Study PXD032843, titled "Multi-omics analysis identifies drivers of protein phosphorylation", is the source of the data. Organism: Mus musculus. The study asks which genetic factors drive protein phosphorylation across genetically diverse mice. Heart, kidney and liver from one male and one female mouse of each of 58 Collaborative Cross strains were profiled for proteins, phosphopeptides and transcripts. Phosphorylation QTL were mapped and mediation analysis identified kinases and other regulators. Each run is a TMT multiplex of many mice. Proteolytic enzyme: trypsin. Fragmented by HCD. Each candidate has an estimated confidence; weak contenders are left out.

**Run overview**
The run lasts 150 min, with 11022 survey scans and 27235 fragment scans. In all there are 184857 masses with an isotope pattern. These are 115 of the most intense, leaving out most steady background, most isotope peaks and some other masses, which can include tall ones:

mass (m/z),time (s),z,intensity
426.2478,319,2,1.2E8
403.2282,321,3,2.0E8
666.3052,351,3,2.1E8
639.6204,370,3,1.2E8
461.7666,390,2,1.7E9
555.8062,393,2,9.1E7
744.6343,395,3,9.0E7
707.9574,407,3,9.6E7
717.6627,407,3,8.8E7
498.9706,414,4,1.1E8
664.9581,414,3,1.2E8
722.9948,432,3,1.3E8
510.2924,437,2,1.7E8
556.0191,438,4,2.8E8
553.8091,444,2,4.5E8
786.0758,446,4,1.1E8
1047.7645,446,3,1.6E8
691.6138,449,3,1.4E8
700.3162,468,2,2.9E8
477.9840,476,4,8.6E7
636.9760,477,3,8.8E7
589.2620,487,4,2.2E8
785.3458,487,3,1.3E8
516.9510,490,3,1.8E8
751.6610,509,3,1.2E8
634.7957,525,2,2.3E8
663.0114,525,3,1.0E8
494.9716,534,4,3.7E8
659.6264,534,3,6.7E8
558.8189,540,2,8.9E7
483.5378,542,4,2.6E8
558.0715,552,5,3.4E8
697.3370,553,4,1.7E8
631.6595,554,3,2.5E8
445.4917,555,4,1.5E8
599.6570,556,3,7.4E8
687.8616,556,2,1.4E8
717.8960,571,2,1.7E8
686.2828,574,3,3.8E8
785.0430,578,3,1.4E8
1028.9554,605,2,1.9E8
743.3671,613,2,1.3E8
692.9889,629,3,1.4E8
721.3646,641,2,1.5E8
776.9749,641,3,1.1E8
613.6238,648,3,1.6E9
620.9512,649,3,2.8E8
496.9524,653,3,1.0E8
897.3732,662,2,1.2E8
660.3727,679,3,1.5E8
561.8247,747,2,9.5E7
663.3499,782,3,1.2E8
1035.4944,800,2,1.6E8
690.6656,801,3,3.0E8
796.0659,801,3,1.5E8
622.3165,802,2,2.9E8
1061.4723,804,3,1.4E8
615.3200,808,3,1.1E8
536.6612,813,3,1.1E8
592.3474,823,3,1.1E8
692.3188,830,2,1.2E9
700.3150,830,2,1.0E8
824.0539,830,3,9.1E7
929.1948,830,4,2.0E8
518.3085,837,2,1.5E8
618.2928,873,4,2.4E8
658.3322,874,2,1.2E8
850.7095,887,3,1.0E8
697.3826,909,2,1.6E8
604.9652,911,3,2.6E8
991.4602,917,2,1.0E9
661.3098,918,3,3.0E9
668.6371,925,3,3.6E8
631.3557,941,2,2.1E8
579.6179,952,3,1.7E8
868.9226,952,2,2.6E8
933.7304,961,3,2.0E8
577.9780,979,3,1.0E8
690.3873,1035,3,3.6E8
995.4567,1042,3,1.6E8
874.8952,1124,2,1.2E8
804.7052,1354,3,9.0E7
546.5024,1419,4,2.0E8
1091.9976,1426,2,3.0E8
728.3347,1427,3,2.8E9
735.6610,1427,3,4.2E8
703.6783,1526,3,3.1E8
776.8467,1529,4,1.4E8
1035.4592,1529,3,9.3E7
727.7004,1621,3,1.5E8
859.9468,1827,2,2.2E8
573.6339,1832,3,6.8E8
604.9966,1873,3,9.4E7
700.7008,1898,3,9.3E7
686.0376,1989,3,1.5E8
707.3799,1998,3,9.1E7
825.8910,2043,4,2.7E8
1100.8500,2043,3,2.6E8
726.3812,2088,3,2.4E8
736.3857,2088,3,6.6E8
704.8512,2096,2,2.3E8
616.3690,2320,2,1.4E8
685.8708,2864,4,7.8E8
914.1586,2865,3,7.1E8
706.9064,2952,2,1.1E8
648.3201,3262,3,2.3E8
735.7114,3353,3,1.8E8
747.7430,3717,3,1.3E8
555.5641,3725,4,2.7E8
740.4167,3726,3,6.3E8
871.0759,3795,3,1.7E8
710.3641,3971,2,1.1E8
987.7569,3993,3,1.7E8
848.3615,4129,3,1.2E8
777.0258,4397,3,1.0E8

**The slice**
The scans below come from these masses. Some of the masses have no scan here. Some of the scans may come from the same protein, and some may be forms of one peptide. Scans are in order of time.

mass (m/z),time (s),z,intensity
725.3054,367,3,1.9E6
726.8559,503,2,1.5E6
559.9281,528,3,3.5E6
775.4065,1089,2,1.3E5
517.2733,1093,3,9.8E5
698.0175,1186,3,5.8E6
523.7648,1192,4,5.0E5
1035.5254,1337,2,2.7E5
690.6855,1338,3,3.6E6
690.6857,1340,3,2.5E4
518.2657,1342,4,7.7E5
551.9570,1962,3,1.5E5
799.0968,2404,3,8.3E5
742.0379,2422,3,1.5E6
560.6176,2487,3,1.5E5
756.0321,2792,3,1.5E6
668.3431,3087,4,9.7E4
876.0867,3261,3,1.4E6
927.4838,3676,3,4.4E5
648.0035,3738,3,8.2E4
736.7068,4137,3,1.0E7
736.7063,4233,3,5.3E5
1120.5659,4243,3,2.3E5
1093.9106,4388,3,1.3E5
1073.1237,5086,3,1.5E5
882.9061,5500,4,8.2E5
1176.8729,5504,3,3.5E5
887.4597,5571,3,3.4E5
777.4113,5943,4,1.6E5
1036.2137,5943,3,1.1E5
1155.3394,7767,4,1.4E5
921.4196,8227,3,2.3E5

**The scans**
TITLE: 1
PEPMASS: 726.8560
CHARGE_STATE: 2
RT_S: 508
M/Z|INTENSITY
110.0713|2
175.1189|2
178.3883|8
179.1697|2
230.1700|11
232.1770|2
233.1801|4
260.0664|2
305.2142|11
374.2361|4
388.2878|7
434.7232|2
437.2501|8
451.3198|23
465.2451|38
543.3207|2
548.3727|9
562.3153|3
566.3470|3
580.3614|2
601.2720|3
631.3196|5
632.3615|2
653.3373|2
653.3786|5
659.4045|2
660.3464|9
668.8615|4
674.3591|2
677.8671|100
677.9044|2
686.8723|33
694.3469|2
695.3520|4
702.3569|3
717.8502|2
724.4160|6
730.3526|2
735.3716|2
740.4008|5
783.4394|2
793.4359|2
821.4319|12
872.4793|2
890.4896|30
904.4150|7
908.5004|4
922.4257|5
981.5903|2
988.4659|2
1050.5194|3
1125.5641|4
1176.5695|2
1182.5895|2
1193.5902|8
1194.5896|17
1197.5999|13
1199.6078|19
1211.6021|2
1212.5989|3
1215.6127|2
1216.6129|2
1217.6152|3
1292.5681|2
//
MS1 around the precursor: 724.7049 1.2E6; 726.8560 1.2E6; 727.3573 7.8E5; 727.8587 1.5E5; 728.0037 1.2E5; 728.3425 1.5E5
Peak identities: 451.3198 y1 +K[+304.2071] | 566.3470 y2 +D | 653.3786 y3 +S | 724.4160 y4 +A | 988.4659 y6 +PS[+79.9663] | 465.2451 b1 +[+304.2071]-C[+57.0215] | 793.4359 y5-H3PO4 | 890.4896 y6-H3PO4 | 631.3196 b3-H3PO4 | 702.3569 b4-H3PO4 | 904.4150 b6-H3PO4 | 437.2501 a1 | 677.8671 precursor-H3PO4(2+) | 717.8502 precursor-H2O(2+) | 305.2142 intact tag
Best candidate: [+304.2071]-C[+57.0215]PS[+79.9663]ASDK[+304.2071] (confidence 99%)

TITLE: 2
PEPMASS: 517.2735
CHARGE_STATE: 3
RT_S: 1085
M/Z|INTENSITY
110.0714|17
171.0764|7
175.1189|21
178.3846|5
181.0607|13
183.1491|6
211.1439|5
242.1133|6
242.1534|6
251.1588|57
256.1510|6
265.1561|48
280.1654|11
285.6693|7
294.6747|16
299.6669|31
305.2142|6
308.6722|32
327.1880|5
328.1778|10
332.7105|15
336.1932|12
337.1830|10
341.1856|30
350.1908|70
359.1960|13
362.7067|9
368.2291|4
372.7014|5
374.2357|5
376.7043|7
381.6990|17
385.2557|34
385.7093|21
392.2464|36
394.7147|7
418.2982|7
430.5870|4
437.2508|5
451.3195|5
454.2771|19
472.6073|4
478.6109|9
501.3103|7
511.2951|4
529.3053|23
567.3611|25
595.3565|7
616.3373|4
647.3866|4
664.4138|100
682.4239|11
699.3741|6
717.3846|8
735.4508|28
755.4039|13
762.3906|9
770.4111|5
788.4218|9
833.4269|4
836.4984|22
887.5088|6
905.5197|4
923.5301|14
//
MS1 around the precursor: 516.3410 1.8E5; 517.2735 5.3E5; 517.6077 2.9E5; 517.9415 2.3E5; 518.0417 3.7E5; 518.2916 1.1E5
Peak identities: 175.1189 y1 +R | 385.2557 y3 +PL | 762.3906 y6 +PLS[+79.9663] | 381.6990 y6(2+) | 833.4269 y7 +A | 392.2464 b1 +[+304.2071]-S | 529.3053 b2 +H | 265.1561 b2(2+) | 616.3373 b3 +S | 308.6722 b3(2+) | 717.3846 b4 +T | 359.1960 b4(2+) | 788.4218 b5 +A | 394.7147 b5(2+) | 368.2291 y3-NH3 | 454.2771 y4-H3PO4 | 567.3611 y5-H3PO4 | 664.4138 y6-H3PO4 | 332.7105 y6-H3PO4(2+) | 735.4508 y7-H3PO4 | 836.4984 y8-H3PO4 | 923.5301 y9-H3PO4 | 511.2951 b2-H2O | 256.1510 b2-H2O(2+) | 299.6669 b3-H2O(2+) | 699.3741 b4-H2O | 350.1908 b4-H2O(2+) | 770.4111 b5-H2O | 385.7093 b5-H2O(2+) | 501.3103 a2 | 183.1491 PL-CO internal | 211.1439 PL internal | 110.0714 imm H | 305.2142 intact tag
Best candidate: [+304.2071]-SHSTAPLS[+79.9663]PLR (confidence 99%)

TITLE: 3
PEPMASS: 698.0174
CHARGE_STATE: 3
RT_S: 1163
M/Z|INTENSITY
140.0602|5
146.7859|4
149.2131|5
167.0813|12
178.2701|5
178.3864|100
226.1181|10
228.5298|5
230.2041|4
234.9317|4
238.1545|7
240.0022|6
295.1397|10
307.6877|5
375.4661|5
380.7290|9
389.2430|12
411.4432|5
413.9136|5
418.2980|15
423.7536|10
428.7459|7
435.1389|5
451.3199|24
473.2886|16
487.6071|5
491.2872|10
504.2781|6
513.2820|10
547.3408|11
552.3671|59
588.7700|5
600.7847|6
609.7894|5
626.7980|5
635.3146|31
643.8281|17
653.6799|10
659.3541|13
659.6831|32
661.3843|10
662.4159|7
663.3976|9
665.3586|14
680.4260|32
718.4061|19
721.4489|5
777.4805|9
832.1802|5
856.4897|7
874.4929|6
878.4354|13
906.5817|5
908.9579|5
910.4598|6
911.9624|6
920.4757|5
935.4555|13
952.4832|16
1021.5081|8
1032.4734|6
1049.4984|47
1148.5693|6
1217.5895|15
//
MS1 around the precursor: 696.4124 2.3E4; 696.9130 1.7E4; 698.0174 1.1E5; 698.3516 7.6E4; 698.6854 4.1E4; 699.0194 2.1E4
Peak identities: 451.3199 y1 +K[+304.2071] | 552.3671 y2 +T | 680.4260 y3 +Q | 777.4805 y4 +P | 389.2430 y4(2+) | 418.2980 b1 +[+304.2071]-L | 547.3408 b2 +E | 661.3843 b3 +N | 718.4061 b4 +G | 878.4354 b5 +C[+57.0215] | 935.4555 b6 +G | 1049.4984 b7 +N | 1148.5693 b8 +V | 662.4159 y3-H2O | 663.3976 y3-NH3 | 380.7290 y4-NH3(2+) | 423.7536 y5-H3PO4(2+) | 473.2886 y6-H3PO4(2+) | 1032.4734 b7-NH3 | 1217.5895 b9-H3PO4 | 1021.5081 a7 | 665.3586 precursor-H3PO4(3+) | 226.1181 PQ internal
Best candidate: [+304.2071]-LENGC[+57.0215]GNVS[+79.9663]PQTK[+304.2071] (confidence 99%)

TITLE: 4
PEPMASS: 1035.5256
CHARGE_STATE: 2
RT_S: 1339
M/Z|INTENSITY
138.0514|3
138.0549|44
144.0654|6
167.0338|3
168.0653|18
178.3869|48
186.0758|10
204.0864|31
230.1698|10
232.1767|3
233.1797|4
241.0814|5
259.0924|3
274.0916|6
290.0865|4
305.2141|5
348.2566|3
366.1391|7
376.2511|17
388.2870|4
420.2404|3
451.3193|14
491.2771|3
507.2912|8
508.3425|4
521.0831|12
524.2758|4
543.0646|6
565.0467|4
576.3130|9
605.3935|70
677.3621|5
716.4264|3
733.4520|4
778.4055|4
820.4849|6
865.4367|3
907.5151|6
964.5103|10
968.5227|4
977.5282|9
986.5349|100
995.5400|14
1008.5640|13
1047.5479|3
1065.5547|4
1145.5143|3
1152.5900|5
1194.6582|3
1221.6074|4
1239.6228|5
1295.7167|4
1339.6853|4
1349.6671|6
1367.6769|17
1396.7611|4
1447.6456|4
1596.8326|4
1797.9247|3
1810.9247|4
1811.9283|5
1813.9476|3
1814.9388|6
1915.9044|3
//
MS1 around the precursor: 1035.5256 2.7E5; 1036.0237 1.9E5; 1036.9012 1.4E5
Peak identities: 451.3193 y1 +K[+304.2071] | 508.3425 y2 +G | 605.3935 y3 +P | 733.4520 y4 +Q | 820.4849 y5 +S | 907.5151 y6 +S | 1008.5640 y7 +T | 1194.6582 y9 +SV | 1295.7167 y10 +T | 1396.7611 y11 +T | 376.2511 b1 +[+304.2071]-A | 507.2912 b2 +M | 716.4264 y4-NH3 | 1596.8326 y13-H3PO4 | 576.3130 b3-H3PO4 | 677.3621 b4-H3PO4 | 778.4055 b5-H3PO4 | 865.4367 b6-H3PO4 | 964.5103 b7-H3PO4 | 1065.5547 b8-H3PO4 | 1145.5143 b8-H2O | 1152.5900 b9-H3PO4 | 1239.6228 b10-H3PO4 | 1367.6769 b11-H3PO4 | 1447.6456 b11-H2O | 348.2566 a1 | 986.5349 precursor-H3PO4(2+) | 305.2141 intact tag
Best candidate: [+304.2071]-AMS[+79.9663]TTSVTSSQPGK[+304.2071] (confidence 98%)

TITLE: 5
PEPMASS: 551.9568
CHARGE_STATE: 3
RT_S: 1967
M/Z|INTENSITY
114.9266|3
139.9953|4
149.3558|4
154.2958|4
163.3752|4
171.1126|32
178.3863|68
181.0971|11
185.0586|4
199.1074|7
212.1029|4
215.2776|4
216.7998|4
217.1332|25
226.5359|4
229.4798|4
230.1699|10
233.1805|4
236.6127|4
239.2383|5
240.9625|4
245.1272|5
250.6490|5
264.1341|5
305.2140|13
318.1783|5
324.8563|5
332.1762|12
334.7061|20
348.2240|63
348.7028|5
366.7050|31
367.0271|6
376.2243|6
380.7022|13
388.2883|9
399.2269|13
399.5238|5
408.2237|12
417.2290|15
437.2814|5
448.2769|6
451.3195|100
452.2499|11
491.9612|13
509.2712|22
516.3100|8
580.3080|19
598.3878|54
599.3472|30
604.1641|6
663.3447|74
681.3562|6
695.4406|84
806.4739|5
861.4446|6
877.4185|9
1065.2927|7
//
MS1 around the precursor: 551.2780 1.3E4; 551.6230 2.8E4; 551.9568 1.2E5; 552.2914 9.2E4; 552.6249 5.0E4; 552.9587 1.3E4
Peak identities: 451.3195 y1 +K[+304.2071] | 598.3878 y2 +F | 695.4406 y3 +P | 348.2240 y3(2+) | 452.2499 b1 +[+304.2071]-M[+15.9949] | 509.2712 b2 +G | 580.3080 b3 +A | 516.3100 b3-CH4SO | 663.3447 b4-H3PO4 | 861.4446 b6-H3PO4 | 171.1126 PT-CO internal | 181.0971 PT-H2O internal | 199.1074 PT internal | 217.1332 PF-CO internal | 245.1272 PF internal | 305.2140 intact tag
Best candidate: [+304.2071]-M[+15.9949]GAT[+79.9663]PTPFK[+304.2071] (confidence 95%); [+304.2071]-M[+15.9949]GATPT[+79.9663]PFK[+304.2071] (confidence 5%)

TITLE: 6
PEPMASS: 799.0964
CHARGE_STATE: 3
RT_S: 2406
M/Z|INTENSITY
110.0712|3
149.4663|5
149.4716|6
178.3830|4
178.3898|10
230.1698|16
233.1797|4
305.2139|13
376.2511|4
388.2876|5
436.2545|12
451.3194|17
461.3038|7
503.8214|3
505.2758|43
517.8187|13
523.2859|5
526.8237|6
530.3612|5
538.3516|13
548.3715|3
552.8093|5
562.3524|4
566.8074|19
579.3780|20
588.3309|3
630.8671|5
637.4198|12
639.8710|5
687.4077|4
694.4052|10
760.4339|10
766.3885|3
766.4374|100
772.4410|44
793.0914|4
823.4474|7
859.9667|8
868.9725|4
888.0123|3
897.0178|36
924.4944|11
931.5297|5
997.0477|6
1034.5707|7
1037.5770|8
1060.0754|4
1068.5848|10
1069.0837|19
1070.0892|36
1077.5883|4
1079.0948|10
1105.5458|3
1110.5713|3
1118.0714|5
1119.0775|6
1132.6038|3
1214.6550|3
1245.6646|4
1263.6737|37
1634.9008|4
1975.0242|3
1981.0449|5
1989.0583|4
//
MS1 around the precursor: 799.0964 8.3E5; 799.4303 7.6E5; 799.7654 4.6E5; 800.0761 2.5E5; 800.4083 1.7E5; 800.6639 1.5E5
Peak identities: 451.3194 y1 +K[+304.2071] | 579.3780 y2 +Q | 694.4052 y3 +D | 823.4474 y4 +E | 924.4944 y5 +T | 1037.5770 y6 +L | 1263.6737 y8 +PE | 897.0178 y10(2+) +PK[+304.2071] | 436.2545 b1 +[+304.2071]-M | 1132.6038 b4 +S[+79.9663]PK[+304.2071] | 566.8074 b4(2+) | 562.3524 y2-NH3 | 1245.6646 y8-H2O | 888.0123 y10-H2O(2+) | 931.5297 y11-H3PO4(2+) | 505.2758 b2-H3PO4 | 517.8187 b4-H3PO4(2+) | 630.8671 b6-H3PO4(2+) | 687.4077 b7-H3PO4(2+) | 859.9667 b10-H3PO4(2+) | 766.4374 precursor-H3PO4(3+) | 793.0914 precursor-H2O(3+) | 530.3612 PK[+304.2071] internal | 305.2139 intact tag
Best candidate: [+304.2071]-MS[+79.9663]PK[+304.2071]PELTEDQK[+304.2071] (confidence 99%)

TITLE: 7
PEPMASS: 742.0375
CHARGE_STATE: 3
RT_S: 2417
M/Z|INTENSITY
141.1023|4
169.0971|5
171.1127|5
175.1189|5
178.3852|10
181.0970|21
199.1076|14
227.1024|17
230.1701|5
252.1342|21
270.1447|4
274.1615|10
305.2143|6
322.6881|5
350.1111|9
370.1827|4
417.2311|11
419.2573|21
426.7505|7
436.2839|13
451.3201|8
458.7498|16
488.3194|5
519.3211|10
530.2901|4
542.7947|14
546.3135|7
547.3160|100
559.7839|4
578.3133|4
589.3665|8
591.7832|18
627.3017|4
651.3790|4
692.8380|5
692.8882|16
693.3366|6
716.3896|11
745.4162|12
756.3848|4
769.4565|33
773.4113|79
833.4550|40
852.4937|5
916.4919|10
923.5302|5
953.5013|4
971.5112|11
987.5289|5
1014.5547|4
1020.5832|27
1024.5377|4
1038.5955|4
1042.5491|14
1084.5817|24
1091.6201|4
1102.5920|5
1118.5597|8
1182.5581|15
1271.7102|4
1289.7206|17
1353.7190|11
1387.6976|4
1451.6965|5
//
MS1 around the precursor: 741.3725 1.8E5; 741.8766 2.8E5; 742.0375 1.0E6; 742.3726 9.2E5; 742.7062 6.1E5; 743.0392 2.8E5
Peak identities: 175.1189 y1 +R | 488.3194 y4 +SLL | 589.3665 y5 +T | 833.4550 y7 +PM[+15.9949] | 417.2311 y7(2+) | 1182.5581 y10 +PAT[+79.9663] | 591.7832 y10(2+) | 627.3017 y11(2+) +A | 1451.6965 y13 +PT | 419.2573 b1 +[+304.2071]-N | 547.3160 b2 +Q | 773.4113 b4 +PE | 971.5112 b6 +PT | 1042.5491 b7 +A | 769.4565 y7-CH4SO | 916.4919 y8-H3PO4 | 458.7498 y8-H3PO4(2+) | 987.5289 y9-H3PO4 | 1084.5817 y10-H3PO4 | 1118.5597 y10-CH4SO | 542.7947 y10-H3PO4(2+) | 559.7839 y10-CH4SO(2+) | 578.3133 y11-H3PO4(2+) | 1353.7190 y13-H3PO4 | 1387.6976 y13-CH4SO | 530.2901 b2-NH3 | 756.3848 b4-NH3 | 953.5013 b6-H2O | 1024.5377 b7-H2O | 519.3211 a2 | 745.4162 a4 | 1014.5547 a7 | 141.1023 AP-CO internal | 169.0971 AP internal | 171.1127 PT-CO internal | 181.0970 PT-H2O internal | 199.1076 PT internal | 227.1024 PE internal | 252.1342 PTA-H2O internal | 270.1447 PTA internal | 350.1111 PAT[+79.9663] internal | 305.2143 intact tag
Best candidate: [+304.2071]-NQPEPTAPAT[+79.9663]PM[+15.9949]TSLLR (confidence 99%)

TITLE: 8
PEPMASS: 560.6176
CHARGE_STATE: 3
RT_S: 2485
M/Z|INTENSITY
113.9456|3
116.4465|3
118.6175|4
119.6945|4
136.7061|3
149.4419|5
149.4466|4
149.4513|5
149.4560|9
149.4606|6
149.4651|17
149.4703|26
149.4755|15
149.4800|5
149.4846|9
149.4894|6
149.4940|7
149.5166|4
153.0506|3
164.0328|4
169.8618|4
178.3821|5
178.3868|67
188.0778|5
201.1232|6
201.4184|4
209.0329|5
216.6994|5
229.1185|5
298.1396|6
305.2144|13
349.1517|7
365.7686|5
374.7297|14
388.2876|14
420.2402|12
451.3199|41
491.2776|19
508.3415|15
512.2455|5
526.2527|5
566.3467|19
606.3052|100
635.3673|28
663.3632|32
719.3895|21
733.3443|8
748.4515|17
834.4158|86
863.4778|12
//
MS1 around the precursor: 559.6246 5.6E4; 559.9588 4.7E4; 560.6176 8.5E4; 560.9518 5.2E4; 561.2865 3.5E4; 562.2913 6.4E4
Peak identities: 451.3199 y1 +K[+304.2071] | 566.3467 y2 +D | 733.3443 y3 +S[+79.9663] | 420.2402 b1 +[+304.2071]-D | 491.2776 b2 +A | 606.3052 b3 +D | 719.3895 b4 +L | 834.4158 b5 +D | 635.3673 y3-H3PO4 | 748.4515 y4-H3PO4 | 374.7297 y4-H3PO4(2+) | 863.4778 y5-H3PO4 | 201.1232 DL-CO internal | 229.1185 DL internal | 305.2144 intact tag
Best candidate: [+304.2071]-DADLDLS[+79.9663]DK[+304.2071] (confidence 99%)

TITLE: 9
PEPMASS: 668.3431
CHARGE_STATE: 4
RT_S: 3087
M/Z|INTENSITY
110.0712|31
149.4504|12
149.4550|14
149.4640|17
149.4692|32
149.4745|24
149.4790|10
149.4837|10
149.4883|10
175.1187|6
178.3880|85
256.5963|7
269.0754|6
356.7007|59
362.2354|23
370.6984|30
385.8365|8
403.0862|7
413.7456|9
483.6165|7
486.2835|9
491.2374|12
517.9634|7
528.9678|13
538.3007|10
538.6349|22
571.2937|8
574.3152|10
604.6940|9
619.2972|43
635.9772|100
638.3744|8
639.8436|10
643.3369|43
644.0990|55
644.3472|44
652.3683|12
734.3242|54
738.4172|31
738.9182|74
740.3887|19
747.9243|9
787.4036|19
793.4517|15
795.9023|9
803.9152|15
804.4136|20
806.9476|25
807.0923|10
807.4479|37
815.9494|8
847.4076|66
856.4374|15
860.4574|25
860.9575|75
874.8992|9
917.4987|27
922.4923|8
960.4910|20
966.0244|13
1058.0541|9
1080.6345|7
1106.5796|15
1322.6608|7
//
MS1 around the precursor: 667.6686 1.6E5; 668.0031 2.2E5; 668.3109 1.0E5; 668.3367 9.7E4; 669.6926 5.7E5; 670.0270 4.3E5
Peak identities: 175.1187 y1 +R | 491.2374 y4 +GQM | 619.2972 y5 +Q | 734.3242 y6 +D | 847.4076 y7 +I | 960.4910 y8 +L | 1322.6608 y11 +PQH | 803.9152 y13(2+) +QR | 860.4574 y14(2+) +L | 362.2354 b1 +[+304.2071]-G | 574.3152 b3 +PD | 787.4036 b11(2+) | 643.3369 b4-H3PO4 | 740.3887 b5-H3PO4 | 738.4172 b11-H3PO4(2+) | 806.9476 b12-H3PO4(2+) | 110.0712 imm H | 804.4136 y13(2+) iso1 | 807.4479 b12-H3PO4(2+) iso1
Best candidate: [+304.2071]-GPDS[+79.9663]PLLQRPQHLIDQGQMR (confidence 99%)

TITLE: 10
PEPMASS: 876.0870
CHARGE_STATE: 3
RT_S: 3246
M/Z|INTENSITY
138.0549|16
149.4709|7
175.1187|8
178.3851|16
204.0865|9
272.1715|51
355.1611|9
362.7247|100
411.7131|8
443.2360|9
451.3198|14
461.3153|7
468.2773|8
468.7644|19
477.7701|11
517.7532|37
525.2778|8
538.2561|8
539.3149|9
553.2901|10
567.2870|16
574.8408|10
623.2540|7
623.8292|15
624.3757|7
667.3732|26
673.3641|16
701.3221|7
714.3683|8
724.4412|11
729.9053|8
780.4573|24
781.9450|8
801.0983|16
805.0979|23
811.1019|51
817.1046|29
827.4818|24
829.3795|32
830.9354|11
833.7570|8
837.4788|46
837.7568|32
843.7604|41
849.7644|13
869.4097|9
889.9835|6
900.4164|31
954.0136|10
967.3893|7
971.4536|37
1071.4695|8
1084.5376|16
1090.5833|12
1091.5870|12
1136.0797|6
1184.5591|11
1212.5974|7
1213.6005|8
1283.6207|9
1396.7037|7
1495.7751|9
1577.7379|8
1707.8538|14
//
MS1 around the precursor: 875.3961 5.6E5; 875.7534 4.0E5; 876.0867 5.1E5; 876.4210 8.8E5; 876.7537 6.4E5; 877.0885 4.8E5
Peak identities: 175.1187 y1 +R | 272.1715 y2 +P | 443.2360 y5 +GGG | 701.3221 y7 +EE | 829.3795 y9 +GA | 900.4164 y10 +A | 971.4536 y11 +A | 1084.5376 y12 +L | 1212.5974 y13 +Q | 468.2773 b1 +[+304.2071]-Y | 539.3149 b2 +A | 667.3732 b3 +Q | 780.4573 b4 +L | 837.4788 b5 +G | 1071.4695 y22-NH3(2+) | 1090.5833 b8-H3PO4 | 355.1611 PEQ internal | 1091.5870 b8-H3PO4 iso1 | 1213.6005 y13 iso1
Best candidate: [+304.2071]-YAQLGPSS[+79.9663]PEQLAAGAEEGGGPR (confidence 75%); [+304.2071]-YAQLGPS[+79.9663]SPEQLAAGAEEGGGPR (confidence 20%)

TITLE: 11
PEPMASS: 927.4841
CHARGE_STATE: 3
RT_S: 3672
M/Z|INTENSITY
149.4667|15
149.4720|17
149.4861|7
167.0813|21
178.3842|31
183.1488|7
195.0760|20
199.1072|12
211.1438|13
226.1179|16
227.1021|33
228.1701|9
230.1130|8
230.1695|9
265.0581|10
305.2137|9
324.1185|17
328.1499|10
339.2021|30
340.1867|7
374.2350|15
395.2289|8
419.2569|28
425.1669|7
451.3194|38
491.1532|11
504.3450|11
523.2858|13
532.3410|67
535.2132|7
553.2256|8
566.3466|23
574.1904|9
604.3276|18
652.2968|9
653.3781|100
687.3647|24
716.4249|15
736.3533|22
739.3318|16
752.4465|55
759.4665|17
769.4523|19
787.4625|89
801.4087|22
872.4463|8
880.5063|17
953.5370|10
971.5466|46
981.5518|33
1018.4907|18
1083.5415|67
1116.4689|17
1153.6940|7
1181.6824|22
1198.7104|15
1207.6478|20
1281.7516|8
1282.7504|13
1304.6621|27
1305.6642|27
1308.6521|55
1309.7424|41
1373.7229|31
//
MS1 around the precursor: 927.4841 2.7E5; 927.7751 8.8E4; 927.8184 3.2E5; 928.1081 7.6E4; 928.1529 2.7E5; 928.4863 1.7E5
Peak identities: 451.3194 y1 +K[+304.2071] | 566.3466 y2 +D | 653.3781 y3 +S | 752.4465 y4 +V | 880.5063 y5 +Q | 981.5518 y6 +T | 1207.6478 y8 +PE | 604.3276 y8(2+) | 736.3533 y10(2+) +PS[+79.9663] | 419.2569 b1 +[+304.2071]-N | 532.3410 b2 +L | 716.4249 b4 +PS | 787.4625 b5 +A | 971.5466 b7 +PS | 1181.6824 b9 +PL | 1309.7424 b10 +Q | 1373.7229 y10-H3PO4 | 687.3647 y10-H3PO4(2+) | 769.4523 b5-H2O | 953.5370 b7-H2O | 504.3450 a2 | 759.4665 a5 | 1153.6940 a9 | 1281.7516 a10 | 183.1488 LP-CO internal | 199.1072 PE-CO internal | 211.1438 LP internal | 226.1179 QP internal | 227.1021 PE internal | 230.1130 TQ internal | 265.0581 PS[+79.9663] internal | 328.1499 PET internal | 339.2021 PLQ internal | 395.2289 PSPL internal | 491.1532 PS[+79.9663]PE internal | 523.2858 PSPLQ internal | 305.2137 intact tag
Best candidate: [+304.2071]-NLPSAPSPLQPS[+79.9663]PETQVSDK[+304.2071] (confidence 99%)

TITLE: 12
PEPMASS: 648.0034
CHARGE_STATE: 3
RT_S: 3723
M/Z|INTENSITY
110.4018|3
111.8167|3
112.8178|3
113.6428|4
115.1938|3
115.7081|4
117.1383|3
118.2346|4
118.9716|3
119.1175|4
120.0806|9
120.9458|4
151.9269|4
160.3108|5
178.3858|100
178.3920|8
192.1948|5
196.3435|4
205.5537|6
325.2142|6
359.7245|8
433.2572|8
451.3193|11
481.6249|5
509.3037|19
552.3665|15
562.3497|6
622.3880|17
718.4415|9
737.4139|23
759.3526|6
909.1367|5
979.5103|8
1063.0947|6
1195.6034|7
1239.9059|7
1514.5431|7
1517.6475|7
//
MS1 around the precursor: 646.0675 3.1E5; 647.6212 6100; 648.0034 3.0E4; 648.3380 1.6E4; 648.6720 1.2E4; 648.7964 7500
Peak identities: 451.3193 y1 +K[+304.2071] | 552.3665 y2 +T | 325.2142 y3(2+) +P | 509.3037 b2 +[+304.2071]-GF | 622.3880 b3 +I | 737.4139 b4 +D | 979.5103 b6 +QN | 718.4415 y4-H3PO4 | 359.7245 y4-H3PO4(2+) | 433.2572 y5-H3PO4(2+) | 1195.6034 b8-H3PO4 | 120.0806 imm F
Best candidate: [+304.2071]-GFIDQNFS[+79.9663]PTK[+304.2071] (confidence 99%)

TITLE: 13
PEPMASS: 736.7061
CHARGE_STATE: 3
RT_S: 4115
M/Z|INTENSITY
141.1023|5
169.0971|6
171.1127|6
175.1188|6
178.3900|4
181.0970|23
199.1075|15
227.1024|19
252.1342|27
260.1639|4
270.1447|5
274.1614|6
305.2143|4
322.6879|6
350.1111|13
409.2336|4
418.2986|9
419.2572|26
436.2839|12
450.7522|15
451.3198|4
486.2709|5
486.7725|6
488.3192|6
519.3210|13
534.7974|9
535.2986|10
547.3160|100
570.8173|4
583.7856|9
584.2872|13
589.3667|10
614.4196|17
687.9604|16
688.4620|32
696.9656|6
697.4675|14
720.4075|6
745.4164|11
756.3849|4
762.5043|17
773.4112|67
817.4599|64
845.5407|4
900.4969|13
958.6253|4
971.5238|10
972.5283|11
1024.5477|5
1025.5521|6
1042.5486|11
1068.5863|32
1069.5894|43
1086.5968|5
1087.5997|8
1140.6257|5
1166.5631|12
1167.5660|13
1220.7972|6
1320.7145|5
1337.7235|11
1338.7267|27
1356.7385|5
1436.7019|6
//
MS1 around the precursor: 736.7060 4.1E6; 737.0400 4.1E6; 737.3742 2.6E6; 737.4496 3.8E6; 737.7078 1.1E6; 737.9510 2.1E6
Compared with scan 7, the neutral mass is about 15.99 Da lighter. The peaks in common include scan 7's b1, b2, b4, b7, y1, y4 and y5. Moved by the same mass, divided by the ion's charge: scan 7's y7 to 817.4599, y7(2+) to 409.2336, y10 to 1166.5631, y10(2+) to 583.7856.
Peak identities: 175.1188 y1 +R | 488.3192 y4 +SLL | 589.3667 y5 +T | 720.4075 y6 +M | 817.4599 y7 +P | 409.2336 y7(2+) | 1166.5631 y10 +PAT[+79.9663] | 583.7856 y10(2+) | 419.2572 b1 +[+304.2071]-N | 547.3160 b2 +Q | 773.4112 b4 +PE | 1042.5486 b7 +PTA | 900.4969 y8-H3PO4 | 450.7522 y8-H3PO4(2+) | 486.2709 y9-H3PO4(2+) | 1068.5863 y10-H3PO4 | 534.7974 y10-H3PO4(2+) | 1337.7235 y13-H3PO4 | 756.3849 b4-NH3 | 1024.5477 b7-H2O | 519.3210 a2 | 745.4164 a4 | 141.1023 AP-CO internal | 169.0971 AP internal | 171.1127 PT-CO internal | 181.0970 PT-H2O internal | 199.1075 PT internal | 227.1024 PE internal | 252.1342 PTA-H2O internal | 270.1447 PTA internal | 350.1111 PAT[+79.9663] internal | 305.2143 intact tag | 535.2986 y10-H3PO4(2+) iso1 | 584.2872 y10(2+) iso1 | 1167.5660 y10 iso1
Best candidate: [+304.2071]-NQPEPTAPAT[+79.9663]PMTSLLR (confidence 99%)

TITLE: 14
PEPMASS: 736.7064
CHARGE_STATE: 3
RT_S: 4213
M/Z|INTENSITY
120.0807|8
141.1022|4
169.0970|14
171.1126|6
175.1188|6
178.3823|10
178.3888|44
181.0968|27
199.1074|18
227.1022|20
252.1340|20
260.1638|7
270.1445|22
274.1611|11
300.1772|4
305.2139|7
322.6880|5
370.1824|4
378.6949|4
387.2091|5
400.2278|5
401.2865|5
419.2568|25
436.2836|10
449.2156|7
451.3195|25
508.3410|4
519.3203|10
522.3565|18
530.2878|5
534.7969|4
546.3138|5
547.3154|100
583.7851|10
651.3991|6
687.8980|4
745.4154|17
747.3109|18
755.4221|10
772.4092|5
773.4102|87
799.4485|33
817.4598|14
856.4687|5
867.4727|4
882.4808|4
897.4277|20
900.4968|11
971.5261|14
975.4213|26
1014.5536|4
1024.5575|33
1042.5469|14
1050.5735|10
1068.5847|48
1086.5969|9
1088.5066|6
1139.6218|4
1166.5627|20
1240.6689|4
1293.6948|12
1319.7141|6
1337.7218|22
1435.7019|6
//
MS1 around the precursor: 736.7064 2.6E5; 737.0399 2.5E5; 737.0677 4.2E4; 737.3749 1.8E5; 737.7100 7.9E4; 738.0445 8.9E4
The same precursor as scan 13, but 2 min later. A modification may sit on another residue here, which would move the fragments between the two sites. Shared peaks include scan 13's b1, b2, b4, b7, y1, y10 and y10(2+).
Peak identities: 175.1188 y1 +R | 401.2865 y3 +LL | 897.4277 y7 | 449.2156 y7(2+) | 1166.5627 y10 +PAT | 583.7851 y10(2+) | 1435.7019 y13 +PTA | 419.2568 b1 +[+304.2071]-N | 547.3154 b2 +Q | 773.4102 b4 +PE | 1042.5469 b7 +PTA | 799.4485 y7-H3PO4 | 400.2278 y7-H3PO4(2+) | 900.4968 y8-H3PO4 | 1068.5847 y10-H3PO4 | 534.7969 y10-H3PO4(2+) | 1240.6689 y12-H3PO4 | 1337.7218 y13-H3PO4 | 530.2878 b2-NH3 | 519.3203 a2 | 745.4154 a4 | 1014.5536 a7 | 141.1022 AP-CO internal | 169.0970 AP internal | 171.1126 PT-CO internal | 181.0968 PT-H2O internal | 199.1074 PT internal | 227.1022 PE internal | 252.1340 PTA-H2O internal | 270.1445 PTA internal | 305.2139 intact tag
Best candidate: [+304.2071]-NQPEPTAPATPMTS[+79.9663]LLR (confidence 70%); [+304.2071]-NQPEPTAPATPMT[+79.9663]SLLR (confidence 25%)

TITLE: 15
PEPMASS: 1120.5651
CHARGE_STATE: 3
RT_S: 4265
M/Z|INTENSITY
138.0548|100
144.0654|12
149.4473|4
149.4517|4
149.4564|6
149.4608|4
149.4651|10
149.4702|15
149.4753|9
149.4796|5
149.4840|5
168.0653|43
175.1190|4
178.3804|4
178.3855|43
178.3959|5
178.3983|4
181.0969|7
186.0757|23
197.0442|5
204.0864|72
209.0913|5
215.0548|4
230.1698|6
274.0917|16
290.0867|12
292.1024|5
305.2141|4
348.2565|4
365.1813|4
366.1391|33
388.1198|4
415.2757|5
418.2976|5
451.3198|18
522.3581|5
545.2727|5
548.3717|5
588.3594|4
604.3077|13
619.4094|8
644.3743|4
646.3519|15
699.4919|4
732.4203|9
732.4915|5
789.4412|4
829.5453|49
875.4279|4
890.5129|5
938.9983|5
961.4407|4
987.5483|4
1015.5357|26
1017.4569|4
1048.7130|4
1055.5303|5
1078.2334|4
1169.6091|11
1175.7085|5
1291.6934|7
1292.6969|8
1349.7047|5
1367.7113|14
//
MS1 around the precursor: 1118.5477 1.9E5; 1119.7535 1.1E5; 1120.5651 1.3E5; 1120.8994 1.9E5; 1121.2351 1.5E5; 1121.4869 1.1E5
Peak identities: 451.3198 y1 +K[+304.2071] | 522.3581 y2 +A | 732.4915 y4 +PL | 829.5453 y5 +P | 415.2757 y5(2+) | 1291.6934 y9 | 646.3519 y9(2+) | 418.2976 b1 +[+304.2071]-L | 732.4203 b4 +GEQ | 789.4412 b5 +G | 1015.5357 b7 +PE | 1169.6091 b9 +PG | 1367.7113 b11 +PT | 1349.7047 b11-H2O | 987.5483 a7 | 305.2141 intact tag | 1292.6969 y9 iso1
Best candidate: [+304.2071]-LGEQGPEPGPTPPQT[+79.9663]PTPPST[+79.9663]PPLAK[+304.2071] (confidence 35%); [+304.2071]-LGEQGPEPGPTPPQTPT[+79.9663]PPST[+79.9663]PPLAK[+304.2071] (confidence 30%); [+304.2071]-LGEQGPEPGPTPPQT[+79.9663]PTPPS[+79.9663]TPPLAK[+304.2071] (confidence 10%); [+304.2071]-LGEQGPEPGPTPPQTPT[+79.9663]PPS[+79.9663]TPPLAK[+304.2071] (confidence 10%)

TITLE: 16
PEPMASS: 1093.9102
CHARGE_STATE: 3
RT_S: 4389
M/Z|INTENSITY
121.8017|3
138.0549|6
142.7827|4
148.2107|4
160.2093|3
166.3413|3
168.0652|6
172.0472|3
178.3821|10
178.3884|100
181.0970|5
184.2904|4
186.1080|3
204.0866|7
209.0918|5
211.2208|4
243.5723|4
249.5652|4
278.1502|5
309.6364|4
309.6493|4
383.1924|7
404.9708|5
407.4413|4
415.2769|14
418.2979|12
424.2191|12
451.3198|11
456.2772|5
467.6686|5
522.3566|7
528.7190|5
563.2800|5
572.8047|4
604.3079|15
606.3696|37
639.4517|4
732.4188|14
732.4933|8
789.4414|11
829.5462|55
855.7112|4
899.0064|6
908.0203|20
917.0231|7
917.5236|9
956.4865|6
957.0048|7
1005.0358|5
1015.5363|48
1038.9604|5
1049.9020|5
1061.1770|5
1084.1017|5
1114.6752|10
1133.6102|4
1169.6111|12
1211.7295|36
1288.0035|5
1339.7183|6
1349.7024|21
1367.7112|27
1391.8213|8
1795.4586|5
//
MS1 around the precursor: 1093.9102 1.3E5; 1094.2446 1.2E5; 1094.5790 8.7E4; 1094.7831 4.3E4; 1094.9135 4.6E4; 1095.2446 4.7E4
Peak identities: 451.3198 y1 +K[+304.2071] | 522.3566 y2 +A | 732.4933 y4 +PL | 829.5462 y5 +P | 415.2769 y5(2+) | 1114.6752 y8 +PST | 1211.7295 y9 +P | 606.3696 y9(2+) | 957.0048 y15(2+) | 418.2979 b1 +[+304.2071]-L | 732.4188 b4 +GEQ | 789.4414 b5 +G | 1015.5363 b7 +PE | 1169.6111 b9 +PG | 1367.7112 b11 +PT | 1391.8213 y11-H2O | 908.0203 y15-H3PO4(2+) | 1084.1017 y19-H3PO4(2+) | 1349.7024 b11-H2O | 1339.7183 a11 | 383.1924 TPPS internal | 424.2191 TPPQ internal
Best candidate: [+304.2071]-LGEQGPEPGPTPPQT[+79.9663]PTPPSTPPLAK[+304.2071] (confidence 50%); [+304.2071]-LGEQGPEPGPTPPQTPT[+79.9663]PPSTPPLAK[+304.2071] (confidence 35%)

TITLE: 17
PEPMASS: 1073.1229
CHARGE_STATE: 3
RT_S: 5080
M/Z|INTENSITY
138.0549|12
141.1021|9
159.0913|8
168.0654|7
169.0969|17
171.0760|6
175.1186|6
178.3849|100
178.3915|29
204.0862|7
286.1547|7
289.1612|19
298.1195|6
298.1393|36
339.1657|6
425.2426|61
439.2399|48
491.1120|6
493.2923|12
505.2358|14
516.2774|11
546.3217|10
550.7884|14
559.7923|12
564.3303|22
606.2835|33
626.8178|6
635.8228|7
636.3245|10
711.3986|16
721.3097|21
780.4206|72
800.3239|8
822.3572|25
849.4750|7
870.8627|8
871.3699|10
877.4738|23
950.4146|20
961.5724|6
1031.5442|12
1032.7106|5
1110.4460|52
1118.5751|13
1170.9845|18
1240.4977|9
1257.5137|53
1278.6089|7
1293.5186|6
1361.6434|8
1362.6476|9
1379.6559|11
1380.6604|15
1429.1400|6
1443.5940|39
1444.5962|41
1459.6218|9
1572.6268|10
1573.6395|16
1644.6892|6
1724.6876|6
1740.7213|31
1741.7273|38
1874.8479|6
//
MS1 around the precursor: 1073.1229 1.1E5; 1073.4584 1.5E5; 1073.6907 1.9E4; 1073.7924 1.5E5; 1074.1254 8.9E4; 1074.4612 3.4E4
Peak identities: 175.1186 y1 +R | 289.1612 y2 +N | 505.2358 y4 +SE | 606.2835 y5 +T | 721.3097 y6 +D | 822.3572 y7 +T | 950.4146 y8 +Q | 1110.4460 y9 +C[+57.0215] | 1257.5137 y10 +F | 1443.5940 y11 +W | 1572.6268 y12 +E | 1740.7213 y14 +PA | 870.8627 y14(2+) | 493.2923 b2 +[+304.2071]-TS | 564.3303 b3 +A | 711.3986 b4 +F | 1240.4977 y10-NH3 | 546.3217 b3-H2O | 780.4206 b5-H3PO4 | 877.4738 b6-H3PO4 | 1031.5442 b8-H3PO4 | 1118.5751 b9-H3PO4 | 1278.6089 b10-H3PO4 | 1379.6559 b11-H3PO4 | 1459.6218 b11-H2O | 141.1021 PA-CO internal | 169.0969 PA internal | 298.1393 PAE internal | 339.1657 PPGS internal | 159.0913 imm W | 871.3699 y14(2+) iso1 | 1380.6604 b11-H3PO4 iso1 | 1444.5962 y11 iso1 | 1573.6395 y12 iso1 | 1741.7273 y14 iso1
Best candidate: [+304.2071]-TSAFS[+79.9663]PPGSC[+57.0215]TPAEWFC[+57.0215]QTDTSENR (confidence 99%)

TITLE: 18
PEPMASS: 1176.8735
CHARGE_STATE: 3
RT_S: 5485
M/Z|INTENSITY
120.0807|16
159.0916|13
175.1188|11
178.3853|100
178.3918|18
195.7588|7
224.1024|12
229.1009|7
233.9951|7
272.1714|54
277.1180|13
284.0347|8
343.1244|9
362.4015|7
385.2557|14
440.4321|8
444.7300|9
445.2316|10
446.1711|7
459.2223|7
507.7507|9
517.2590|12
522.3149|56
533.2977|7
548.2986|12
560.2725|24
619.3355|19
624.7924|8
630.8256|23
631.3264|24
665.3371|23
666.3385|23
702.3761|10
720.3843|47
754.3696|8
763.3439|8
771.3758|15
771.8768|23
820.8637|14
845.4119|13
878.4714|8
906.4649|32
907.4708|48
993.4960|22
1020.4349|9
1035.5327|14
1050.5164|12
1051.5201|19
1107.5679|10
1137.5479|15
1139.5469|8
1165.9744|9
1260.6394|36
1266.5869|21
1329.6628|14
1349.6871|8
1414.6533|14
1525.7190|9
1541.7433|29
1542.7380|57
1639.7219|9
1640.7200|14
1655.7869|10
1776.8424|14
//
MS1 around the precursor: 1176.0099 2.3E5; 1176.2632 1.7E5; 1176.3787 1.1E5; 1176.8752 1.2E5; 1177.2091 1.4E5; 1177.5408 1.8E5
Peak identities: 175.1188 y1 +R | 272.1714 y2 +P | 385.2557 y3 +L | 522.3149 y4 +H | 907.4708 y8 | 1035.5327 y9 +Q | 1260.6394 y12 +PGA | 630.8256 y12(2+) | 1639.7219 y15 +PDS[+79.9663] | 548.2986 b3 +[+304.2071]-GGE | 619.3355 b4 +A | 720.3843 b5 +T | 906.4649 b6 +W | 993.4960 b7 +S | 1050.5164 b8 +G | 1137.5479 b9 +S | 1266.5869 b10 +E | 1655.7869 b13 +FEI | 445.2316 y8-H2O(2+) | 1329.6628 y13-H3PO4 | 665.3371 y13-H3PO4(2+) | 1541.7433 y15-H3PO4 | 771.3758 y15-H3PO4(2+) | 702.3761 b5-H2O | 878.4714 a6 | 277.1180 EF internal | 120.0807 imm F | 159.0916 imm W | 631.3264 y12(2+) iso1 | 771.8768 y15-H3PO4(2+) iso1 | 1640.7200 y15 iso1
Best candidate: [+304.2071]-GGEATWSGSEFEISFPDS[+79.9663]PGAQAQADHLPR (confidence 99%)

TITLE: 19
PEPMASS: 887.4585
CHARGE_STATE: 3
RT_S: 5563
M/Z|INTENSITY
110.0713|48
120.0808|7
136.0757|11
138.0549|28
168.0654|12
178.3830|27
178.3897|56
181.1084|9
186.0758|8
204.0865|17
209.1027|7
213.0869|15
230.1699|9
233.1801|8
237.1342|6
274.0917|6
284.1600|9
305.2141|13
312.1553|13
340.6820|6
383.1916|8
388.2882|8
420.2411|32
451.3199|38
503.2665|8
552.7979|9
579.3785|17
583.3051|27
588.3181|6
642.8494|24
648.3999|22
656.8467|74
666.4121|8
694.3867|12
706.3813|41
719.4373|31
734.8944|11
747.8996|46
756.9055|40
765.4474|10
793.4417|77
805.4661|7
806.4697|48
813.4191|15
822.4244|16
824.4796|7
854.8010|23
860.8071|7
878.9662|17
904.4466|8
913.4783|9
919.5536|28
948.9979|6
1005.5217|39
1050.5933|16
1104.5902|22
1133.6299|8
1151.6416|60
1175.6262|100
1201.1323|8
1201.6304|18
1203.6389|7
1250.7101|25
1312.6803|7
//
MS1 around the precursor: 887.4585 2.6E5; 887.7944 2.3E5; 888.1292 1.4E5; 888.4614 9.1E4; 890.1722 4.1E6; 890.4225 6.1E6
Peak identities: 451.3199 y1 +K[+304.2071] | 579.3785 y2 +Q | 904.4466 y5 +SAS[+79.9663] | 420.2411 b1 +[+304.2071]-D | 583.3051 b2 +Y | 793.4417 b4 +PL | 1005.5217 b6 +PD | 1104.5902 b7 +V | 1175.6262 b8 +A | 1312.6803 b9 +H | 656.8467 b9(2+) | 706.3813 b10(2+) +V | 756.9055 b11(2+) +T | 822.4244 b12(2+) +M | 878.9662 b13(2+) +L | 648.3999 y3-H3PO4 | 719.4373 y4-H3PO4 | 806.4697 y5-H3PO4 | 919.5536 y6-H3PO4 | 1050.5933 y7-H3PO4 | 1151.6416 y8-H3PO4 | 1250.7101 y9-H3PO4 | 694.3867 y10-H3PO4(2+) | 747.8996 b11-H2O(2+) | 813.4191 b12-H2O(2+) | 913.4783 b14-H2O(2+) | 948.9979 b15-H2O(2+) | 765.4474 a4 | 854.8010 precursor-H3PO4(3+) | 181.1084 AH-CO internal | 209.1027 AH internal | 213.0869 PD internal | 237.1342 HV internal | 312.1553 PDV internal | 383.1916 PDVA internal | 110.0713 imm H | 136.0757 imm Y | 305.2141 intact tag
Best candidate: [+304.2071]-DYPLPDVAHVTMLSAS[+79.9663]QK[+304.2071] (confidence 75%); [+304.2071]-DYPLPDVAHVTMLS[+79.9663]ASQK[+304.2071] (confidence 20%)

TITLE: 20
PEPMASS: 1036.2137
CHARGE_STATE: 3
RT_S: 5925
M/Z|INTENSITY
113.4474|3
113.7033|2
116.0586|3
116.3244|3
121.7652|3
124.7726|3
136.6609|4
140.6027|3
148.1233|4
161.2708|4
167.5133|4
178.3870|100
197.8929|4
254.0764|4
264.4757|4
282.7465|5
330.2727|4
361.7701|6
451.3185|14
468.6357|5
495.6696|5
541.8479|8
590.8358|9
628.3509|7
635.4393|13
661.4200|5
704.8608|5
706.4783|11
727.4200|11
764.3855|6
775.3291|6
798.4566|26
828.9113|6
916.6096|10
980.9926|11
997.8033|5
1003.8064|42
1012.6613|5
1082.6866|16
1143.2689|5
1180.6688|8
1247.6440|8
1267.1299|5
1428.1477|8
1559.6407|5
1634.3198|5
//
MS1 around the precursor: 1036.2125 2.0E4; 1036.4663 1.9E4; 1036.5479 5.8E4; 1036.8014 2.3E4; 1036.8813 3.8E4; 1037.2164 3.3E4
Peak identities: 451.3185 y1 +K[+304.2071] | 635.4393 y3 +AL | 706.4783 y4 +A | 916.6096 y6 +PI | 1180.6688 y8 +PS[+79.9663] | 590.8358 y8(2+) | 628.3509 b2 +[+304.2071]-HW | 727.4200 b3 +V | 798.4566 b4 +A | 1082.6866 y8-H3PO4 | 541.8479 y8-H3PO4(2+)
Best candidate: [+304.2071]-HWVAPGGPYSSETPGVPS[+79.9663]PIAALK[+304.2071] (confidence 90%)

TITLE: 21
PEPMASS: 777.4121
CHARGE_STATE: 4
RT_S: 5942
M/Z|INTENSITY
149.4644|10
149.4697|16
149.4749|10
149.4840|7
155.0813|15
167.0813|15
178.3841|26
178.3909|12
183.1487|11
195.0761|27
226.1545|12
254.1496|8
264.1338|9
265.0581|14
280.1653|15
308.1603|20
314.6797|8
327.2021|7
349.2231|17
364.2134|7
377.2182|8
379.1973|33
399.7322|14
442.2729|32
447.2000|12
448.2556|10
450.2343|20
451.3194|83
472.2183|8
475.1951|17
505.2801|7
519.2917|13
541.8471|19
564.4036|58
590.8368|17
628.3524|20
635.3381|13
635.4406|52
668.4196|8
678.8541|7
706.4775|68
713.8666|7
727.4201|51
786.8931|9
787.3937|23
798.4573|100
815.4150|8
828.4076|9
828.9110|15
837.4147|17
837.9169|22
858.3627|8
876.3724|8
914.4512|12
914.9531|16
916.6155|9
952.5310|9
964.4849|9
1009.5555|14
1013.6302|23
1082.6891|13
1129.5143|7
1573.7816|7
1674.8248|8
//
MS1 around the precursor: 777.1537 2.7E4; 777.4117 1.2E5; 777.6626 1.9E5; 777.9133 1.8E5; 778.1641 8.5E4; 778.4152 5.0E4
The same neutral mass as scan 20, in a different charge state and at about the same time. Shared peaks include scan 20's b2, b3, b4, y1, y3, y4, y6 and y8(2+).
Peak identities: 451.3194 y1 +K[+304.2071] | 564.4036 y2 +L | 635.4406 y3 +A | 706.4775 y4 +A | 916.6155 y6 +PI | 590.8368 y8(2+) +PS[+79.9663] | 442.2729 b1 +[+304.2071]-H | 628.3524 b2 +W | 314.6797 b2(2+) | 727.4201 b3 +V | 364.2134 b3(2+) | 798.4573 b4 +A | 399.7322 b4(2+) | 448.2556 b5(2+) +P | 952.5310 b6 +G | 1009.5555 b7 +G | 505.2801 b7(2+) | 635.3381 b9(2+) +PY | 678.8541 b10(2+) +S | 786.8931 b12(2+) +SE | 837.4147 b13(2+) +T | 914.4512 b15(2+) +PG | 1082.6891 y8-H3PO4 | 541.8471 y8-H3PO4(2+) | 668.4196 y11-H3PO4(2+) | 828.4076 b13-H2O(2+) | 155.0813 PG internal | 254.1496 PGV internal | 265.0581 PS[+79.9663] internal | 472.2183 PGGPY internal | 475.1951 PS[+79.9663]PI internal | 828.9110 b13-H2O(2+) iso1 | 837.9169 b13(2+) iso1 | 914.9531 b15(2+) iso1
Best candidate: [+304.2071]-HWVAPGGPYSSETPGVPS[+79.9663]PIAALK[+304.2071] (confidence 99%)

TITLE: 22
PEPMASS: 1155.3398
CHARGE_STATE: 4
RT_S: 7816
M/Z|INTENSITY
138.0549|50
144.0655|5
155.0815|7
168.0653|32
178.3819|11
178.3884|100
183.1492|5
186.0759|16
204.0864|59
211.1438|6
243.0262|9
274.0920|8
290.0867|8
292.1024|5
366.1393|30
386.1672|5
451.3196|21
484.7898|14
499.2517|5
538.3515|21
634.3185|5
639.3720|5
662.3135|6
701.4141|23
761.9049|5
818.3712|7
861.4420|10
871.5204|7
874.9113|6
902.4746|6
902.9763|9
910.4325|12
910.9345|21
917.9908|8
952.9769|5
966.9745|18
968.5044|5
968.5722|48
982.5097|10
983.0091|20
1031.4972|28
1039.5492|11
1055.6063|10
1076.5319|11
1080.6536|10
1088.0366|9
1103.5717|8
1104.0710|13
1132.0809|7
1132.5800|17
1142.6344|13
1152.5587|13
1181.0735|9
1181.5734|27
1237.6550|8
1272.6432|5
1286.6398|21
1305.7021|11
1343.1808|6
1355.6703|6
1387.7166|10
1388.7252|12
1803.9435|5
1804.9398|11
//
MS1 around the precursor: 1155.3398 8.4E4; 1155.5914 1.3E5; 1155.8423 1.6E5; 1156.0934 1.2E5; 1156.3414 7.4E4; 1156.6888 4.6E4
Peak identities: 451.3196 y1 +K[+304.2071] | 538.3515 y2 +S | 701.4141 y3 +Y | 871.5204 y5 +GL | 968.5722 y6 +P | 484.7898 y6(2+) | 1055.6063 y7 +S | 1142.6344 y8 +S | 1305.7021 y9 +Y | 1803.9435 y15 | 902.4746 y15(2+) | 1080.6536 b4 | 874.9113 b9(2+) | 910.4325 b10(2+) +A | 966.9745 b11(2+) +L | 1031.4972 b12(2+) +E | 1088.0366 b13(2+) +L | 1152.5587 b14(2+) +E | 1181.0735 b15(2+) +G | 639.3720 b6-H3PO4(2+) | 861.4420 b10-H3PO4(2+) | 917.9908 b11-H3PO4(2+) | 982.5097 b12-H3PO4(2+) | 1103.5717 b14-H3PO4(2+) | 1132.0809 b15-H3PO4(2+) | 386.1672 PGSGS internal | 499.2517 PGSGSI internal | 902.9763 y15(2+) iso1 | 910.9345 b10(2+) iso1 | 983.0091 b12-H3PO4(2+) iso1 | 1104.0710 b14-H3PO4(2+) iso1 | 1132.5800 b15-H3PO4(2+) iso1 | 1804.9398 y15 iso1
Best candidate: [+304.2071]-K[+304.2071]LDDQS[+79.9663]EDEALELEGPLIMPGSGSIYSSPGLYSK[+304.2071] (confidence 99%)

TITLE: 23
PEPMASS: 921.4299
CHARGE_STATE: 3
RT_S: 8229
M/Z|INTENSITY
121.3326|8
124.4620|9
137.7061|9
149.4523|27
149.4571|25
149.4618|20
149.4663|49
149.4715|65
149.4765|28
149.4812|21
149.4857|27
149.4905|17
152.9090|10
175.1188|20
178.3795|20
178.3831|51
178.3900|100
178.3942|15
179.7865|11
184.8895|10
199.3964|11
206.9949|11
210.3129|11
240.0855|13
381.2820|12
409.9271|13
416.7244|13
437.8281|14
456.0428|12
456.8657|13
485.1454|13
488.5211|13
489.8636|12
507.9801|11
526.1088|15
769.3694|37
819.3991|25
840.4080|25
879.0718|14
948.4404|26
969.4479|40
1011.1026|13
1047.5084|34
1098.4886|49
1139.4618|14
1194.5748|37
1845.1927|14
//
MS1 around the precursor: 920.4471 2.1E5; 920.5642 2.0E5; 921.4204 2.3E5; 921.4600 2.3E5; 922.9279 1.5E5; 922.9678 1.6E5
Peak identities: 175.1188 y1 +R | 819.3991 y6 | 948.4404 y7 +E | 1047.5084 y8 +V | 1194.5748 y9 +F | 769.3694 b4 | 840.4080 b5 +A | 969.4479 b6 +E | 1098.4886 b7 +E
Best candidate: [+304.2071]-FDSDAEEVENQFVESIEEWR (confidence 90%)

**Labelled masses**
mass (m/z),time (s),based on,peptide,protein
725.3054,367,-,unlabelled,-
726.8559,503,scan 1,[+304.2071]-C[+57.0215]PS[+79.9663]ASDK[+304.2071],Akap11
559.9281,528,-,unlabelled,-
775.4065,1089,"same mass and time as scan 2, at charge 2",[+304.2071]-SHSTAPLS[+79.9663]PLR,Rapgef3
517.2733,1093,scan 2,[+304.2071]-SHSTAPLS[+79.9663]PLR,Rapgef3
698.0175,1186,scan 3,[+304.2071]-LENGC[+57.0215]GNVS[+79.9663]PQTK[+304.2071],Rapgef3
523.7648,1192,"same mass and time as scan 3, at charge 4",[+304.2071]-LENGC[+57.0215]GNVS[+79.9663]PQTK[+304.2071],Rapgef3
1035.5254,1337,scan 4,[+304.2071]-AMS[+79.9663]TTSVTSSQPGK[+304.2071],Dbnl
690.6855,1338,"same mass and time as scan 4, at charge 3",[+304.2071]-AMS[+79.9663]TTSVTSSQPGK[+304.2071],Dbnl
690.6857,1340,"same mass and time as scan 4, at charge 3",[+304.2071]-AMS[+79.9663]TTSVTSSQPGK[+304.2071],Dbnl
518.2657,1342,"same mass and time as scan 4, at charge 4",[+304.2071]-AMS[+79.9663]TTSVTSSQPGK[+304.2071],Dbnl
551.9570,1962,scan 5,[+304.2071]-M[+15.9949]GAT[+79.9663]PTPFK[+304.2071] (site uncertain),Tjp2
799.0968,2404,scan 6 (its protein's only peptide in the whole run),[+304.2071]-MS[+79.9663]PK[+304.2071]PELTEDQK[+304.2071],Cetn2 (rests on one peptide)
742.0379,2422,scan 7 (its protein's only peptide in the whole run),[+304.2071]-NQPEPTAPAT[+79.9663]PM[+15.9949]TSLLR,Slc6a13 (rests on one peptide)
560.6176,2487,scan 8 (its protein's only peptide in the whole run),[+304.2071]-DADLDLS[+79.9663]DK[+304.2071],Cpap (rests on one peptide)
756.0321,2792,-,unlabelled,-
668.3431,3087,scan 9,[+304.2071]-GPDS[+79.9663]PLLQRPQHLIDQGQMR,Arfgef3
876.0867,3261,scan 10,[+304.2071]-YAQLGPSS[+79.9663]PEQLAAGAEEGGGPR (site uncertain),Purb
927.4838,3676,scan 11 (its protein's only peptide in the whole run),[+304.2071]-NLPSAPSPLQPS[+79.9663]PETQVSDK[+304.2071],Ppp1r9a (rests on one peptide)
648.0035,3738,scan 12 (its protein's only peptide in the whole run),[+304.2071]-GFIDQNFS[+79.9663]PTK[+304.2071],Tfdp2 (rests on one peptide)
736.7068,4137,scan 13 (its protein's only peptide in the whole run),[+304.2071]-NQPEPTAPAT[+79.9663]PMTSLLR,Slc6a13 (rests on one peptide)
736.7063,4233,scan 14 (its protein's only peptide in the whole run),[+304.2071]-NQPEPTAPATPMTS[+79.9663]LLR (site uncertain),Slc6a13 (rests on one peptide)
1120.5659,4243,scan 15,[+304.2071]-LGEQGPEPGPTPPQT[+79.9663]PTPPST[+79.9663]PPLAK[+304.2071] (site uncertain),Arhgap17
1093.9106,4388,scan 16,[+304.2071]-LGEQGPEPGPTPPQT[+79.9663]PTPPSTPPLAK[+304.2071] (site uncertain),Arhgap17
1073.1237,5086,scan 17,[+304.2071]-TSAFS[+79.9663]PPGSC[+57.0215]TPAEWFC[+57.0215]QTDTSENR,Akap11
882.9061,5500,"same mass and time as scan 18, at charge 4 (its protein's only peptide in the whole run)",[+304.2071]-GGEATWSGSEFEISFPDS[+79.9663]PGAQAQADHLPR,Gorasp1 (rests on one peptide)
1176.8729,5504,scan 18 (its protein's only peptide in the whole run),[+304.2071]-GGEATWSGSEFEISFPDS[+79.9663]PGAQAQADHLPR,Gorasp1 (rests on one peptide)
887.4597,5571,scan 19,[+304.2071]-DYPLPDVAHVTMLSAS[+79.9663]QK[+304.2071] (site uncertain),Cox4i1
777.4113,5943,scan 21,[+304.2071]-HWVAPGGPYSSETPGVPS[+79.9663]PIAALK[+304.2071],Irf2bp1
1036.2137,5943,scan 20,[+304.2071]-HWVAPGGPYSSETPGVPS[+79.9663]PIAALK[+304.2071],Irf2bp1
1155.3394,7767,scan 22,[+304.2071]-K[+304.2071]LDDQS[+79.9663]EDEALELEGPLIMPGSGSIYSSPGLYSK[+304.2071],Fermt2
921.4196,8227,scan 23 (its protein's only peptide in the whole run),[+304.2071]-FDSDAEEVENQFVESIEEWR,Abhd5 (rests on one peptide)

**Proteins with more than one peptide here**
- Scans 1 and 17: 2 peptides of A kinase anchor protein 11 (Akap11, E9Q777). These scans cover residues 286-292 and 452-476 of its 1894 residues.
- Scans 2 and 3: 2 peptides of Rap guanine nucleotide exchange factor 3 (Rapgef3, Q8VCC8). These scans cover residues 523-535 and 852-862 of its 918 residues.